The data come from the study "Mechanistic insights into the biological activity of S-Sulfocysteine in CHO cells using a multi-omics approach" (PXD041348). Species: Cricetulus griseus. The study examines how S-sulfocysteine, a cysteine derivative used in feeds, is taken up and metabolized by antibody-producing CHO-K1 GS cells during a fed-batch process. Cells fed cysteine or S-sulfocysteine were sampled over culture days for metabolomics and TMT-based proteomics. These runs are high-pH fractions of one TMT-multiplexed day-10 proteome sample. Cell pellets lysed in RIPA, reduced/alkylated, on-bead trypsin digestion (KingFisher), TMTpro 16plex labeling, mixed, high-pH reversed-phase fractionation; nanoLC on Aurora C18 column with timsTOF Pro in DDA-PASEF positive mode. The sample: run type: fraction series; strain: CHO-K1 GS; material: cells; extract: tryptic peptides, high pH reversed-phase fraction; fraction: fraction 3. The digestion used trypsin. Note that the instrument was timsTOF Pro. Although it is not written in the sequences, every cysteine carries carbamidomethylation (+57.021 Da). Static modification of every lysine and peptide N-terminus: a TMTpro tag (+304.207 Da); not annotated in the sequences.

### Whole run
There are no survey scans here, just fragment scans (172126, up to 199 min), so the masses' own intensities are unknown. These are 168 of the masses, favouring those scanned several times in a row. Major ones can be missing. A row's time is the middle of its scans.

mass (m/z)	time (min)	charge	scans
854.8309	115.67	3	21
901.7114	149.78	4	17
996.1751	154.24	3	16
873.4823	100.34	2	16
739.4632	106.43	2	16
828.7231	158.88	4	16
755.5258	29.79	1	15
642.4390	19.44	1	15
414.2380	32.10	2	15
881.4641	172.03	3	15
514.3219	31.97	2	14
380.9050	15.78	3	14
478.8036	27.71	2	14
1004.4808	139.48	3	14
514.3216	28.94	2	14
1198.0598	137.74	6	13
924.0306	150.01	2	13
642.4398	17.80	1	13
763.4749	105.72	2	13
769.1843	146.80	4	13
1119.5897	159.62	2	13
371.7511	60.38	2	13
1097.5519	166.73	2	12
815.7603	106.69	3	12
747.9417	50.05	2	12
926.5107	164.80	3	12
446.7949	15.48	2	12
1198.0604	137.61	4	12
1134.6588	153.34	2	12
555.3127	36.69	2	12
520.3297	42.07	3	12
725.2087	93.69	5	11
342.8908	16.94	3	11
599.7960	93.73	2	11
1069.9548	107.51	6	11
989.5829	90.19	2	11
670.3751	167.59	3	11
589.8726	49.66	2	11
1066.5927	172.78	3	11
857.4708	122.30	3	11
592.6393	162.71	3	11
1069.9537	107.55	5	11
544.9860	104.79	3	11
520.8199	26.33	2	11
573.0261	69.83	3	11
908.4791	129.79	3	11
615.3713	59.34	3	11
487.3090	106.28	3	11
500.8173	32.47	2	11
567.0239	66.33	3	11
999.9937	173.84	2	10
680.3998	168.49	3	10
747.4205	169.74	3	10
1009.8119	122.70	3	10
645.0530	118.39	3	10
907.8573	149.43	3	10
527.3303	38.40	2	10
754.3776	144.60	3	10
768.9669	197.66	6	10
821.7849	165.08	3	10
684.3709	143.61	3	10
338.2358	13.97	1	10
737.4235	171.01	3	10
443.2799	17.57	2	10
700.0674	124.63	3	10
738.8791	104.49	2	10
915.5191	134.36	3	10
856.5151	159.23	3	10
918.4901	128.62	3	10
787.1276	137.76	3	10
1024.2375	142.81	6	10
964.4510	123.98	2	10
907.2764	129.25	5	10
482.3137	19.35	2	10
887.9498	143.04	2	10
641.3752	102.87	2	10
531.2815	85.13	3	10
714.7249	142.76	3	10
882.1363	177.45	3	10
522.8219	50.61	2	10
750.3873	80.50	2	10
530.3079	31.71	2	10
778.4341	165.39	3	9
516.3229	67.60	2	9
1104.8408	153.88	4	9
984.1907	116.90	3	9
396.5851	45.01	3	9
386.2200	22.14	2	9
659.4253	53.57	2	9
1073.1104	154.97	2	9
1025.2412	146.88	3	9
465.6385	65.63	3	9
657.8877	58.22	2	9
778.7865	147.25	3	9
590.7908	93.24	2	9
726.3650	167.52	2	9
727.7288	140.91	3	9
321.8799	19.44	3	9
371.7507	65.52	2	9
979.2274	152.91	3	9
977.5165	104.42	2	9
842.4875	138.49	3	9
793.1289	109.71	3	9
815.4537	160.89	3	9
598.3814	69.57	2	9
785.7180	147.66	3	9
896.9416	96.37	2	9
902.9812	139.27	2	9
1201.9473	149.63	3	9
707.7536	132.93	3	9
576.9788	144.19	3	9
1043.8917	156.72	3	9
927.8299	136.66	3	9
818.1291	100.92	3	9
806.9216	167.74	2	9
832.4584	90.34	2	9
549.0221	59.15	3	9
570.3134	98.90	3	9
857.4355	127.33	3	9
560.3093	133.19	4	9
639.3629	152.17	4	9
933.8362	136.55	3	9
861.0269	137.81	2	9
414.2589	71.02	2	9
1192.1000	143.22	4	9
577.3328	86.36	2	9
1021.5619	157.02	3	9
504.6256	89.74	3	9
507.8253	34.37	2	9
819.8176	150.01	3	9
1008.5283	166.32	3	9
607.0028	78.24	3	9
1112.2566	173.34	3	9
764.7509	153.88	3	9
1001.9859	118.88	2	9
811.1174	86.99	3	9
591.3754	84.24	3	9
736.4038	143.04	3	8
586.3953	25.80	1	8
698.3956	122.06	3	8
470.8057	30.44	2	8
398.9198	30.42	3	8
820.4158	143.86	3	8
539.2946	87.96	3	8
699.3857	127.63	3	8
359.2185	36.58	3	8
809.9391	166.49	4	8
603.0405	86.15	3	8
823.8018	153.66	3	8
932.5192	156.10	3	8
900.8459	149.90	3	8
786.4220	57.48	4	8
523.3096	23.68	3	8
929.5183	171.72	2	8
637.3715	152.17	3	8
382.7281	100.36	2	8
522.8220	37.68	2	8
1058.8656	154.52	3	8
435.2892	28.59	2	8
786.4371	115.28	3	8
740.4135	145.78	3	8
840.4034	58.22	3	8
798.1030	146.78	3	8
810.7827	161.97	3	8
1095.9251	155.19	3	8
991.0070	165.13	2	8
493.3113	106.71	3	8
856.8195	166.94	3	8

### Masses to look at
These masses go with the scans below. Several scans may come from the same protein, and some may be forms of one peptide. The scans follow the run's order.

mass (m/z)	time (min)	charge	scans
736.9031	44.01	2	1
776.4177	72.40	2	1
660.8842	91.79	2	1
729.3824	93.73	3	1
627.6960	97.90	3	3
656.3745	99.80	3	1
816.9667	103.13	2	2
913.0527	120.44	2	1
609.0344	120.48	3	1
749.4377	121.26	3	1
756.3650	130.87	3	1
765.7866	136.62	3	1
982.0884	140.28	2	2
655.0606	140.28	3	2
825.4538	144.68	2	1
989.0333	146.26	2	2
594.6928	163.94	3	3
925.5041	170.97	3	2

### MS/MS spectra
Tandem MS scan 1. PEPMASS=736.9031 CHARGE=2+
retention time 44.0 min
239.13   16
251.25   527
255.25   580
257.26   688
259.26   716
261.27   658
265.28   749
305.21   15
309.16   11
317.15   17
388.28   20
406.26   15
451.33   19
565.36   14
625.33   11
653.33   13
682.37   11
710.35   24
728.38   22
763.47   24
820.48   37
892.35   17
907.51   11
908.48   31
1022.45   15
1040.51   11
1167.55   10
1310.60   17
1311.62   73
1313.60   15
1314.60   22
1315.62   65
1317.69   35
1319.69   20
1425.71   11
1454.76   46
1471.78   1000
Best match: TCSGPTNK
ID confidence: 90%
Identified fragments: 451.33 (y1 +K); 565.36 (y2 +N); 763.47 (y4 +PT); 820.48 (y5 +G); 907.51 (y6 +S); 406.26 (b1 +T); 653.33 (b3 +CS); 710.35 (b4 +G); 625.33 (a3); 728.38 (p-NH3^2); 305.21 (cleaved tag)

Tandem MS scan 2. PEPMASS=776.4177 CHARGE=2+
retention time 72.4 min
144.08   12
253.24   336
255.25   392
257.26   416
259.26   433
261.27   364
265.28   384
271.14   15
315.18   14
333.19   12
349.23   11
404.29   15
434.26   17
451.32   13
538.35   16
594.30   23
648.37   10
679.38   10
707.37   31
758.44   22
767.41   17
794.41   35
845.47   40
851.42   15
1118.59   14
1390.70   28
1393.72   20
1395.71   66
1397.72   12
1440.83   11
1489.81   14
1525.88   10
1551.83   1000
Best match: ECISGYSK
ID confidence: 90%
Identified fragments: 451.32 (y1 +K); 538.35 (y2 +S); 758.44 (y4 +GY); 845.47 (y5 +S); 1118.59 (y7 +CI); 434.26 (b1 +E); 594.30 (b2 +C); 707.37 (b3 +I); 794.41 (b4 +S); 851.42 (b5 +G); 679.38 (a3); 767.41 (p-H2O^2); 1551.83 (p)

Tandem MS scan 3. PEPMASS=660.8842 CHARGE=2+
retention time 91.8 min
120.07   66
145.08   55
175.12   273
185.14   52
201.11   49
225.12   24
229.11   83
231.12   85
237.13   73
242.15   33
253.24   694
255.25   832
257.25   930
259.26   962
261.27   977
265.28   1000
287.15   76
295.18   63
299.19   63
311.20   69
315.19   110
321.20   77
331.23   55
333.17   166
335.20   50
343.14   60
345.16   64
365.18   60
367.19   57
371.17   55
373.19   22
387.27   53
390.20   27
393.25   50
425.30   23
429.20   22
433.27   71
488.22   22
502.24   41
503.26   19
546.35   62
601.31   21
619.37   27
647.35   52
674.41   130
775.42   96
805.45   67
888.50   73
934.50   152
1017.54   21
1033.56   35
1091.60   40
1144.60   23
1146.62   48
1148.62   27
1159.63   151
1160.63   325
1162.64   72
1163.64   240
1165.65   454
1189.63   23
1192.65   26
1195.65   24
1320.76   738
Best match: QLQMEVIR
ID confidence: 90%
Identified fragments: 175.12 (y1 +R); 387.27 (y3 +VI); 647.35 (y5 +ME); 888.50 (y7 +LQ); 433.27 (b1 +Q); 546.35 (b2 +L); 674.41 (b3 +Q); 805.45 (b4 +M); 934.50 (b5 +E); 1033.56 (b6 +V); 1320.76 (p)

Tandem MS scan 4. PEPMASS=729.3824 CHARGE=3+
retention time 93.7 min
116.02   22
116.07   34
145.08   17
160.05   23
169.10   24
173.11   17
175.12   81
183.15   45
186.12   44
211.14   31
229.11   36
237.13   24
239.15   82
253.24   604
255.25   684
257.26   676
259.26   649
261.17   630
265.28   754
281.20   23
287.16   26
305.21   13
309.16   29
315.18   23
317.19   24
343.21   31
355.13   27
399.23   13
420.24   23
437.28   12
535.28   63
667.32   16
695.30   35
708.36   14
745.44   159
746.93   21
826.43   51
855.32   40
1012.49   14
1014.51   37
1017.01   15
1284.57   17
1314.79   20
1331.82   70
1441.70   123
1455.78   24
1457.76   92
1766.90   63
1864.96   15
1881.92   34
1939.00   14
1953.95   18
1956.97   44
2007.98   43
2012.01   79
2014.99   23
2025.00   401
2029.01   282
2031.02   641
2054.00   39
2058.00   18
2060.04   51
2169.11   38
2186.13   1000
Best match: DDCCPGKPLNVFR
ID confidence: 90%
Identified fragments: 175.12 (y1 +R); 745.44 (y6); 1331.82 (y9 +PGK); 1766.90 (y12 +DCC); 420.24 (b1 +D); 695.30 (b3 +DC); 855.32 (b4 +C); 1441.70 (b7 +PGK); 826.43 (b9^2 +PL); 1864.96 (b11 +NV); 2012.01 (b12 +F); 1314.79 (y9-NH3); 2186.13 (p); 305.21 (cleaved tag)

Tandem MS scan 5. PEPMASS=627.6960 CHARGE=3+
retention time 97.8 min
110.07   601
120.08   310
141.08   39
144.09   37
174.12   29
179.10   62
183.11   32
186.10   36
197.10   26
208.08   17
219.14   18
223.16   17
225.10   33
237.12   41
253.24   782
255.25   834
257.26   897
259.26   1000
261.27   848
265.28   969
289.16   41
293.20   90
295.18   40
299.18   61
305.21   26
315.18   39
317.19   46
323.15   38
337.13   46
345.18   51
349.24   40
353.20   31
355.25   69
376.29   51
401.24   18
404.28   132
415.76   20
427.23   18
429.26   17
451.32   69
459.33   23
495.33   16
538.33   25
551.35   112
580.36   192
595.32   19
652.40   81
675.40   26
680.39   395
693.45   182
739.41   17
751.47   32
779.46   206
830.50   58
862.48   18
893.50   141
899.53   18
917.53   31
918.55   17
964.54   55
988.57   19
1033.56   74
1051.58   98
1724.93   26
Best match: VFEVNASHLEK
ID confidence: 99%
Identified fragments: 451.32 (y1 +K); 580.36 (y2 +E); 693.45 (y3 +L); 830.50 (y4 +H); 415.76 (y4^2); 917.53 (y5 +S); 988.57 (y6 +A); 404.28 (b1 +V); 551.35 (b2 +F); 680.39 (b3 +E); 779.46 (b4 +V); 893.50 (b5 +N); 964.54 (b6 +A); 1051.58 (b7 +S); 899.53 (y5-H2O); 1033.56 (b7-H2O); 376.29 (a1); 652.40 (a3); 751.47 (a4); 110.07 (immonium H); 120.08 (immonium F); 305.21 (cleaved tag)

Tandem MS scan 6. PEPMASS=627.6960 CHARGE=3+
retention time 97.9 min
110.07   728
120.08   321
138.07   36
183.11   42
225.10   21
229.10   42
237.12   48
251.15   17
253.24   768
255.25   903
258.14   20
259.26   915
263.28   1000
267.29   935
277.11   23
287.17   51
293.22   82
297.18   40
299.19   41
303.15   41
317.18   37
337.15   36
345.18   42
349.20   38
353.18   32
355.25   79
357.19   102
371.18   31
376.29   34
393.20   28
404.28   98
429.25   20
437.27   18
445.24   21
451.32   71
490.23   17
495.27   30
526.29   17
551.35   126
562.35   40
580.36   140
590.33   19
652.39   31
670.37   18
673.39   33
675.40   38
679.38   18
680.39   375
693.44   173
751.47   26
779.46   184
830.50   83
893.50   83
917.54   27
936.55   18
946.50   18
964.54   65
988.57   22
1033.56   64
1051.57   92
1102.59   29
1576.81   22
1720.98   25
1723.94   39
The same precursor as scan 5 and at about the same time. Shared peaks include that scan's b6, b7, y1, y2, y3, y4, y5 and y6.
Best match: VFEVNASHLEK
ID confidence: 99%
Identified fragments: 451.32 (y1 +K); 580.36 (y2 +E); 693.44 (y3 +L); 830.50 (y4 +H); 917.54 (y5 +S); 988.57 (y6 +A); 404.28 (b1 +V); 551.35 (b2 +F); 680.39 (b3 +E); 779.46 (b4 +V); 893.50 (b5 +N); 964.54 (b6 +A); 1051.57 (b7 +S); 562.35 (y2-H2O); 1033.56 (b7-H2O); 376.29 (a1); 652.39 (a3); 751.47 (a4); 936.55 (a6); 110.07 (immonium H); 120.08 (immonium F)

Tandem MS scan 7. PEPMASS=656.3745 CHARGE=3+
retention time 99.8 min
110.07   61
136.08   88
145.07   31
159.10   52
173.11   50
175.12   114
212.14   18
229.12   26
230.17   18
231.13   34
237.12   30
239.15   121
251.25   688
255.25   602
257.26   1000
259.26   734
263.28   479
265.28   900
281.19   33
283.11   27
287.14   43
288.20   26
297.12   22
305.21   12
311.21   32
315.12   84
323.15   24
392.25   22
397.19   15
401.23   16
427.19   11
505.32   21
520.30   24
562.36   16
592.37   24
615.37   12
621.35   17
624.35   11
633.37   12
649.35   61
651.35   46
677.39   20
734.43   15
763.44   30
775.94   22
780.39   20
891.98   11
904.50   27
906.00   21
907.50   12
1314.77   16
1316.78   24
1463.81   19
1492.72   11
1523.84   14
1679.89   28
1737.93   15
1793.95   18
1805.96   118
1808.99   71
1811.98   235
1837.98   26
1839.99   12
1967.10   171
Best match: SLSKYEFSEIR
ID confidence: 90%
Identified fragments: 175.12 (y1 +R); 288.20 (y2 +I); 651.35 (y5 +FSE); 780.39 (y6 +E); 392.25 (b1 +S); 592.37 (b3 +LS); 1316.78 (b6 +KYE); 775.94 (b8^2 +FS); 1967.10 (p); 136.08 (immonium Y); 305.21 (cleaved tag)

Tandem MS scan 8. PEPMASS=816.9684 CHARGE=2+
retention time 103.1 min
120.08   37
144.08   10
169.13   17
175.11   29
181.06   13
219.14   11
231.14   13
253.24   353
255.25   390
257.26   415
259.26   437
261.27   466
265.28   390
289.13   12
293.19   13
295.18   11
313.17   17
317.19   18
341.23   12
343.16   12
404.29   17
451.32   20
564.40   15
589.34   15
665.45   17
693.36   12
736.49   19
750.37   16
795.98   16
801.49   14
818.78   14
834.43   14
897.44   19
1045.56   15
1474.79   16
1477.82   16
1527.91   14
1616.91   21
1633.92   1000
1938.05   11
Best match: VECGFATIK
ID confidence: 90%
Identified fragments: 451.32 (y1 +K); 564.40 (y2 +I); 665.45 (y3 +T); 736.49 (y4 +A); 404.29 (b1 +V); 693.36 (b3 +EC); 750.37 (b4 +G); 897.44 (b5 +F); 120.08 (immonium F)

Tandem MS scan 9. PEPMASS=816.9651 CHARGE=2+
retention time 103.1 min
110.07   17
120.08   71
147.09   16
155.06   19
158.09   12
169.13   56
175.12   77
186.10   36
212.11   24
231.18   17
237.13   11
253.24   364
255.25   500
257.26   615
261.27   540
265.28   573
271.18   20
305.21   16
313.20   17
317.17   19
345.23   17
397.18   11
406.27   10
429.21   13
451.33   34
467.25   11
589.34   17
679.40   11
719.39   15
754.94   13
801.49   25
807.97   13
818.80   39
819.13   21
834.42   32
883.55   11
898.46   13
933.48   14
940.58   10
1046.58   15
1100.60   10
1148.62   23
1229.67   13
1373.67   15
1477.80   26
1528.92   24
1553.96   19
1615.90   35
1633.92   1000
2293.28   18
Best match: VECGFATIK
ID confidence: 90%
Identified fragments: 451.33 (y1 +K); 883.55 (y5); 940.58 (y6 +G); 1100.60 (y7 +C); 1229.67 (y8 +E); 807.97 (p-H2O^2); 120.08 (immonium F); 305.21 (cleaved tag)

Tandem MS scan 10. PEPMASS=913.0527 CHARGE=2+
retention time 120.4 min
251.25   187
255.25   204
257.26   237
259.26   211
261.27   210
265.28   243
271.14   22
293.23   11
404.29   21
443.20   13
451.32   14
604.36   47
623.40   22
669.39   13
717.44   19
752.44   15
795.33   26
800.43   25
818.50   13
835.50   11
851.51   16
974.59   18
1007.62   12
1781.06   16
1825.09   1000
Best match: VAEITGVVETAK
ID confidence: 90%
Identified fragments: 451.32 (y1 +K); 623.40 (y3 +TA); 752.44 (y4 +E); 851.51 (y5 +V); 1007.62 (y7 +GV); 404.29 (b1 +V); 604.36 (b3 +AE); 717.44 (b4 +I); 818.50 (b5 +T); 974.59 (b7 +GV); 1825.09 (p)

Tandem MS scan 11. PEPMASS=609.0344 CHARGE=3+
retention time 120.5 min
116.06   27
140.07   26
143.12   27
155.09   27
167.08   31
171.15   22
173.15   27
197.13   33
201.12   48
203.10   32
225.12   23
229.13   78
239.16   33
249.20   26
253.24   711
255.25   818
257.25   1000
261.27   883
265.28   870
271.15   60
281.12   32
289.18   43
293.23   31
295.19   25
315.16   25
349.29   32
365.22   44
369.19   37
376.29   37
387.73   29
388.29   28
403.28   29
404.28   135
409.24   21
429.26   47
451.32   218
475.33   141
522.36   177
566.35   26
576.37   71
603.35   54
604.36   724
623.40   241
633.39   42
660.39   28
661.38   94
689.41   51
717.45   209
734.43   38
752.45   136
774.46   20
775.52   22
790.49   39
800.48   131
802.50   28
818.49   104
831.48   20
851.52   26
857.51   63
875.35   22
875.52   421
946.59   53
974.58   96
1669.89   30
The same neutral mass as scan 10, at another charge and at about the same time. Recurring here: scan 10's b3, b4, b5, b7, y1, y3, y4 and y5.
Best match: VAEITGVVETAK
ID confidence: 99%
Identified fragments: 451.32 (y1 +K); 522.36 (y2 +A); 623.40 (y3 +T); 752.45 (y4 +E); 851.52 (y5 +V); 404.28 (b1 +V); 475.33 (b2 +A); 604.36 (b3 +E); 717.45 (b4 +I); 818.49 (b5 +T); 875.52 (b6 +G); 974.58 (b7 +V); 734.43 (y4-H2O); 800.48 (b5-H2O); 857.51 (b6-H2O); 376.29 (a1); 576.37 (a3); 790.49 (a5); 946.59 (a7); 603.35 (p-NH3^3)

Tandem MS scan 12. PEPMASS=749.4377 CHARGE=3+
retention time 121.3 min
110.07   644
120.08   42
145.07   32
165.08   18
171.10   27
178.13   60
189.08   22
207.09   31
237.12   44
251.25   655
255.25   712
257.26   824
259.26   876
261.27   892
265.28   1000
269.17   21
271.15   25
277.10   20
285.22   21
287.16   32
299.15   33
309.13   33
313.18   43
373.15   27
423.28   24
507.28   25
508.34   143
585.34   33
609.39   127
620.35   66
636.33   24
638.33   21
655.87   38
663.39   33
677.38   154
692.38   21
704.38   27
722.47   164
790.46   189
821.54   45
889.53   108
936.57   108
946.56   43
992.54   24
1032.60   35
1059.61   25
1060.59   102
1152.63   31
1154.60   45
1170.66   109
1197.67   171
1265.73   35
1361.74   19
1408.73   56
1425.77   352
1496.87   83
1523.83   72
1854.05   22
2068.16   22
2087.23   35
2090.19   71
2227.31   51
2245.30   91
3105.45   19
Best match: SDIGLVGNHIDVLTGK
ID confidence: 99%
Identified fragments: 508.34 (y2 +GK); 609.39 (y3 +T); 722.47 (y4 +L); 821.54 (y5 +V); 936.57 (y6 +D); 507.28 (b2 +SD); 620.35 (b3 +I); 677.38 (b4 +G); 790.46 (b5 +L); 889.53 (b6 +V); 946.56 (b7 +G); 1060.59 (b8 +N); 1197.67 (b9 +H); 655.87 (b10^2 +I); 1425.77 (b11 +D); 585.34 (y8-NH3^2); 1408.73 (b11-NH3); 704.38 (b11-H2O^2); 1032.60 (a8); 110.07 (immonium H)

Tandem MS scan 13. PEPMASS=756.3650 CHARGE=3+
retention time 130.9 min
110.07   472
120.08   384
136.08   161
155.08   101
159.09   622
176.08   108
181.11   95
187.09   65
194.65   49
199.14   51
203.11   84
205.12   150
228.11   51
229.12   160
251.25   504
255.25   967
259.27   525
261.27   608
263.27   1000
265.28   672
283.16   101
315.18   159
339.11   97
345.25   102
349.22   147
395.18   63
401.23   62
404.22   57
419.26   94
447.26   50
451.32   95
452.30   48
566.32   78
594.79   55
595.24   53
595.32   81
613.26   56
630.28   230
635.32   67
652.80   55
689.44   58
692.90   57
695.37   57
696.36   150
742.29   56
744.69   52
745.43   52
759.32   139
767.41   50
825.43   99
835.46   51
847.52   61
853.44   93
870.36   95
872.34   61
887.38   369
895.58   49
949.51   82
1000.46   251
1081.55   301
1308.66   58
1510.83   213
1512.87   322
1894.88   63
Best match: NFEASLDWLQEHACSR
ID confidence: 99%
Identified fragments: 630.28 (y5); 759.32 (y6 +E); 887.38 (y7 +Q); 1000.46 (y8 +L); 419.26 (b1 +N); 566.32 (b2 +F); 695.37 (b3 +E); 853.44 (b5 +AS); 1081.55 (b7 +LD); 613.26 (y5-NH3); 742.29 (y6-NH3); 870.36 (y7-NH3); 949.51 (b6-NH3); 110.07 (immonium H); 120.08 (immonium F); 159.09 (immonium W)

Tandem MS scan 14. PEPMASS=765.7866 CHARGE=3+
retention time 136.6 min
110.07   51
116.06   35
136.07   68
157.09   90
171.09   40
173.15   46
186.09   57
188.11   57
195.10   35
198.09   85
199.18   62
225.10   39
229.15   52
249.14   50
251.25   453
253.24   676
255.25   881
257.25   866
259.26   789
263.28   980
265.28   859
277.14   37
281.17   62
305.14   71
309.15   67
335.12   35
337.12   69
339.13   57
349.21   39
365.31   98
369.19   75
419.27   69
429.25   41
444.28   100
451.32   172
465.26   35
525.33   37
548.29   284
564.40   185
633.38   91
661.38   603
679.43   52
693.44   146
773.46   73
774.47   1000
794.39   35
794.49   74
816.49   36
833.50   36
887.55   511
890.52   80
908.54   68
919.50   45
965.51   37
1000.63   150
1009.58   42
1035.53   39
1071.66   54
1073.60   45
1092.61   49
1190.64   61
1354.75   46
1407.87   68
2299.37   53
Best match: NEIIILANTTNTELK
ID confidence: 99%
Identified fragments: 451.32 (y1 +K); 564.40 (y2 +L); 693.44 (y3 +E); 794.49 (y4 +T); 908.54 (y5 +N); 1009.58 (y6 +T); 548.29 (b2 +NE); 661.38 (b3 +I); 774.47 (b4 +I); 887.55 (b5 +I); 1000.63 (b6 +L); 1071.66 (b7 +A); 890.52 (y5-H2O); 1092.61 (y7-H2O); 633.38 (a3)

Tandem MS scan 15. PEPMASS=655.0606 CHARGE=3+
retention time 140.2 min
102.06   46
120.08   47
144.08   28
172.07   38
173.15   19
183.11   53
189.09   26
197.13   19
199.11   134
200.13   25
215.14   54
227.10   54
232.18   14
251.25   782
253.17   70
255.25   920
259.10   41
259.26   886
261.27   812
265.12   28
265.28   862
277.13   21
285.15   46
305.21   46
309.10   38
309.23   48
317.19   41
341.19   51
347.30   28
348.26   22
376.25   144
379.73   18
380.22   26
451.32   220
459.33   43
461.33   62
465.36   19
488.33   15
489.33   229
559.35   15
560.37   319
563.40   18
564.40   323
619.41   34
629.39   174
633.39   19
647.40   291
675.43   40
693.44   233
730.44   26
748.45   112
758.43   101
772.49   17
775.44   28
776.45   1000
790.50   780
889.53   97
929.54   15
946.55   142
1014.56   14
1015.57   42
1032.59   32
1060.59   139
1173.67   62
Best match: AIASELGNLPELK
ID confidence: 99%
Identified fragments: 451.32 (y1 +K); 564.40 (y2 +L); 693.44 (y3 +E); 790.50 (y4 +P); 376.25 (b1 +A); 489.33 (b2 +I); 560.37 (b3 +A); 647.40 (b4 +S); 776.45 (b5 +E); 889.53 (b6 +L); 946.55 (b7 +G); 1060.59 (b8 +N); 1173.67 (b9 +L); 675.43 (y3-H2O); 772.49 (y4-H2O); 629.39 (b4-H2O); 758.43 (b5-H2O); 348.26 (a1); 461.33 (a2); 619.41 (a4); 748.45 (a5); 1032.59 (a8); 199.11 (int PE-CO); 227.10 (int PE); 285.15 (int LGN); 102.06 (immonium E); 305.21 (cleaved tag)

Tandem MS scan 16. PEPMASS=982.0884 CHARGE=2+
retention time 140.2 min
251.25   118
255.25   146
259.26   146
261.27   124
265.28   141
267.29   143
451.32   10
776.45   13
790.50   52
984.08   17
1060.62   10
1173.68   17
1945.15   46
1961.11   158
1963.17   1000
The same neutral mass as scan 15, in a different charge state and at about the same time. The peaks in common include scan 15's b5, b9, y1 and y4.
Best match: AIASELGNLPELK
ID confidence: 90%
Identified fragments: 451.32 (y1 +K); 790.50 (y4 +PEL); 776.45 (b5); 1173.68 (b9); 1963.17 (p)

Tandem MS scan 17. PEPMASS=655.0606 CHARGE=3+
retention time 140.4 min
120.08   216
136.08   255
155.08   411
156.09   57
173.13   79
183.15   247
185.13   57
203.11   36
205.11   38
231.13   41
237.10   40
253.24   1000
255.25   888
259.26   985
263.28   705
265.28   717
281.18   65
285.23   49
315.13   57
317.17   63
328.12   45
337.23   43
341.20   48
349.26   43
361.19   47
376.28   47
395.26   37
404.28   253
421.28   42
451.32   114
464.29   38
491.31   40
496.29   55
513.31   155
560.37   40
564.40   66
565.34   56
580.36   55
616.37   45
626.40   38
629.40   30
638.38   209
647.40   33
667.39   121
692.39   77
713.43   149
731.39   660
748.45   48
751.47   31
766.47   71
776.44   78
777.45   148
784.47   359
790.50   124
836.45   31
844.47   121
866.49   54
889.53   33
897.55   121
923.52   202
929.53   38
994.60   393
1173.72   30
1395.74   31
The same precursor as scan 15 and at about the same time. Recurring here: that scan's b3, b4, b5, b6, y1, y2 and y4.
Best match: AIASELGNLPELK
ID confidence: 85%
Identified fragments: 451.32 (y1 +K); 564.40 (y2 +L); 790.50 (y4 +PE); 560.37 (b3 +AIA); 647.40 (b4 +S); 776.44 (b5 +E); 889.53 (b6 +L); 629.40 (b4-H2O); 748.45 (a5)

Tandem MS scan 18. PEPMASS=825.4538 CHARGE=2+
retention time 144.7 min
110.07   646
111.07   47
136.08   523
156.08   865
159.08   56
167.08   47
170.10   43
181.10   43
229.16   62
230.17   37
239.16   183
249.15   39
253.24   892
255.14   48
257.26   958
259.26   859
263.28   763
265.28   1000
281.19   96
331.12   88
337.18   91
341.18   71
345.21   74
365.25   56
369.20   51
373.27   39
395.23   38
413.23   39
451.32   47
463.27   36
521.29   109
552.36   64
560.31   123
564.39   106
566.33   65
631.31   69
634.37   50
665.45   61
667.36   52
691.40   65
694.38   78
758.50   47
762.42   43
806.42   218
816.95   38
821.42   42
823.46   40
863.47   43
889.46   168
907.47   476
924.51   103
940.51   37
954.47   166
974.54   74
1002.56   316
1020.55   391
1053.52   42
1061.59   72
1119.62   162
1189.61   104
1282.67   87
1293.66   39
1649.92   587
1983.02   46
Best match: TDIGDTIVYLVH
ID confidence: 99%
Identified fragments: 156.08 (y1 +H); 255.14 (y2 +V); 521.29 (b2 +TD); 634.37 (b3 +I); 691.40 (b4 +G); 806.42 (b5 +D); 907.47 (b6 +T); 1020.55 (b7 +I); 1119.62 (b8 +V); 1282.67 (b9 +Y); 889.46 (b6-H2O); 1002.56 (b7-H2O); 816.95 (p-NH3^2); 110.07 (immonium H); 136.08 (immonium Y); 111.07 (immonium H M+1)

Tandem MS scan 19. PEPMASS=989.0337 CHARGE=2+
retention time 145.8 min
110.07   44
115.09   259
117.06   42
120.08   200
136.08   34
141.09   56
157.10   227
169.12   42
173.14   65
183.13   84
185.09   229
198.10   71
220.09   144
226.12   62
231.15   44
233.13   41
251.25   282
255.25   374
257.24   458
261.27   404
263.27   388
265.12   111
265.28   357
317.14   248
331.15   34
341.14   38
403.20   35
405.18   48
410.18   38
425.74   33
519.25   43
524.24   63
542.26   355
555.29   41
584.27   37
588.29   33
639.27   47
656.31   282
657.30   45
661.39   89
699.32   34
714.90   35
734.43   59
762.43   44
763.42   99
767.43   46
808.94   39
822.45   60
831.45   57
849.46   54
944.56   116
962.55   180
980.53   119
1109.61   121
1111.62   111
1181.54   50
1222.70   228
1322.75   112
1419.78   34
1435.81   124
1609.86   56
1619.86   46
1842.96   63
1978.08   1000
Best match: TEAGVSIFLVNPQPSN
ID confidence: 99%
Identified fragments: 220.09 (y2 +SN); 317.14 (y3 +P); 542.26 (y5 +PQ); 656.31 (y6 +N); 762.43 (b5); 849.46 (b6 +S); 962.55 (b7 +I); 1109.61 (b8 +F); 1222.70 (b9 +L); 1435.81 (b11 +VN); 524.24 (y5-H2O); 639.27 (y6-NH3); 831.45 (b6-H2O); 980.53 (p-NH3^2); 120.08 (immonium F)

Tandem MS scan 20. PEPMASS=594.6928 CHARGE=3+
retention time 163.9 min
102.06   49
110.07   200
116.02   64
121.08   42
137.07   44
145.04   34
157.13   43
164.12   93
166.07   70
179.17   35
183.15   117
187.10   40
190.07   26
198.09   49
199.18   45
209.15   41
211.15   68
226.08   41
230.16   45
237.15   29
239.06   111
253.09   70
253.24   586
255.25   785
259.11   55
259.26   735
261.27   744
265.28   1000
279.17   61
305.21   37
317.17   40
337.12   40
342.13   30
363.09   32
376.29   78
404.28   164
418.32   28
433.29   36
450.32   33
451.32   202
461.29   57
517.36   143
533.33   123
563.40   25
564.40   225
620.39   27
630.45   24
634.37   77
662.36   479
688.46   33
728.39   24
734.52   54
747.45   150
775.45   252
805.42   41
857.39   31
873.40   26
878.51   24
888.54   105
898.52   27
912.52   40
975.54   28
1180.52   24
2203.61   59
Best match: VEEIICGLIK
ID confidence: 99%
Identified fragments: 451.32 (y1 +K); 564.40 (y2 +I); 734.52 (y4 +GL); 404.28 (b1 +V); 533.33 (b2 +E); 662.36 (b3 +E); 775.45 (b4 +I); 888.54 (b5 +I); 376.29 (a1); 634.37 (a3); 747.45 (a4); 102.06 (immonium E); 305.21 (cleaved tag)

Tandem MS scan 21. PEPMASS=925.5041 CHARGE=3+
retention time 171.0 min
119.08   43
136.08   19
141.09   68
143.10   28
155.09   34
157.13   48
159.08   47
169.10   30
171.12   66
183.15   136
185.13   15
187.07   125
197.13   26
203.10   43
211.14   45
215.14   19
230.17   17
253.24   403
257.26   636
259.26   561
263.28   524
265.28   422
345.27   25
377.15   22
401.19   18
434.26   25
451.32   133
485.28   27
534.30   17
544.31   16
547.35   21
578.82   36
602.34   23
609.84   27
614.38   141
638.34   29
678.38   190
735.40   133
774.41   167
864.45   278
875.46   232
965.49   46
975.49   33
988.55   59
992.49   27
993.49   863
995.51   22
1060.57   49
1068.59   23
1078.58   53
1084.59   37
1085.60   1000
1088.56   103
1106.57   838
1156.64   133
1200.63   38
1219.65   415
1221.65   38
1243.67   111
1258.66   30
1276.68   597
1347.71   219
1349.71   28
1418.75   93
Best match: ELMGEEILGAALSAPLTCYK
ID confidence: 99%
Identified fragments: 451.32 (y1 +K); 614.38 (y2 +Y); 774.41 (y3 +C); 875.46 (y4 +T); 988.55 (y5 +L); 1085.60 (y6 +P); 1156.64 (y7 +A); 578.82 (y7^2); 1243.67 (y8 +S); 434.26 (b1 +E); 547.35 (b2 +L); 678.38 (b3 +M); 735.40 (b4 +G); 864.45 (b5 +E); 993.49 (b6 +E); 1106.57 (b7 +I); 1219.65 (b8 +L); 1276.68 (b9 +G); 1347.71 (b10 +A); 1418.75 (b11 +A); 534.30 (y6-H2O^2); 975.49 (b6-H2O); 1088.56 (b7-H2O); 1258.66 (b9-H2O); 965.49 (a6); 1078.58 (a7); 159.08 (int SA); 183.15 (int PL-CO); 211.14 (int PL); 136.08 (immonium Y)

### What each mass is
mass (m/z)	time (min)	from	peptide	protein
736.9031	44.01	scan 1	TCSGPTNK	CRELD2
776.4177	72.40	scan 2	ECISGYSK	CRELD2
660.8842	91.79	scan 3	QLQMEVIR	Twinfilin-1 (G3IB32)
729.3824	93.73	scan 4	DDCCPGKPLNVFR	Lars1
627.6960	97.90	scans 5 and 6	VFEVNASHLEK	Lars1
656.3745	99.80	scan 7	SLSKYEFSEIR	CRELD2
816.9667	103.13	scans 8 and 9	VECGFATIK	alpha-1,2-Mannosidase (A0A3L7HDR0)
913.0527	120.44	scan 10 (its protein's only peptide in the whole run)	VAEITGVVETAK	Rtf1 (rests on one peptide)
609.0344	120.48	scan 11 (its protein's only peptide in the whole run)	VAEITGVVETAK	Rtf1 (rests on one peptide)
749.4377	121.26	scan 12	SDIGLVGNHIDVLTGK	alpha-1,2-Mannosidase (A0A3L7HDR0)
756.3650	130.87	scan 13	NFEASLDWLQEHACSR	Lars1
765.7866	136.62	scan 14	NEIIILANTTNTELK	Twinfilin-1 (G3IB32)
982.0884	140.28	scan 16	AIASELGNLPELK	Lars1
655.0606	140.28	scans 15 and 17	AIASELGNLPELK	Lars1
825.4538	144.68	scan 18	TDIGDTIVYLVH	Lars1
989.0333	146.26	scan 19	TEAGVSIFLVNPQPSN	Lars1
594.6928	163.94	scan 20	VEEIICGLIK	Nt5c3a
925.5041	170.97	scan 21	ELMGEEILGAALSAPLTCYK	Lars1

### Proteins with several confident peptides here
- Scans 1, 2 and 7: 3 peptides of Protein disulfide isomerase CRELD2 (CRELD2, Q60438). These scans cover residues 63-73, 204-211 and 275-282 of its 348 residues.
- Scans 3 and 14: 2 peptides of Twinfilin-1 (I79_020820, G3IB32). These scans cover residues 272-286 and 349-356 of its 413 residues.
- Scans 4, 5, 6, 13, 15, 16, 17, 18, 19 and 21: 7 peptides of Leucine--tRNA ligase, cytoplasmic (Lars1, A0A9J7JD54). These scans cover residues 29-39, 353-372, 562-577, 973-985, 1052-1080 and 1167-1178 of its 1178 residues.
- Scans 8, 9 and 12: 2 peptides of alpha-1,2-Mannosidase (LOC100753801, A0A3L7HDR0). These scans cover residues 230-245 and 406-414 of its 578 residues.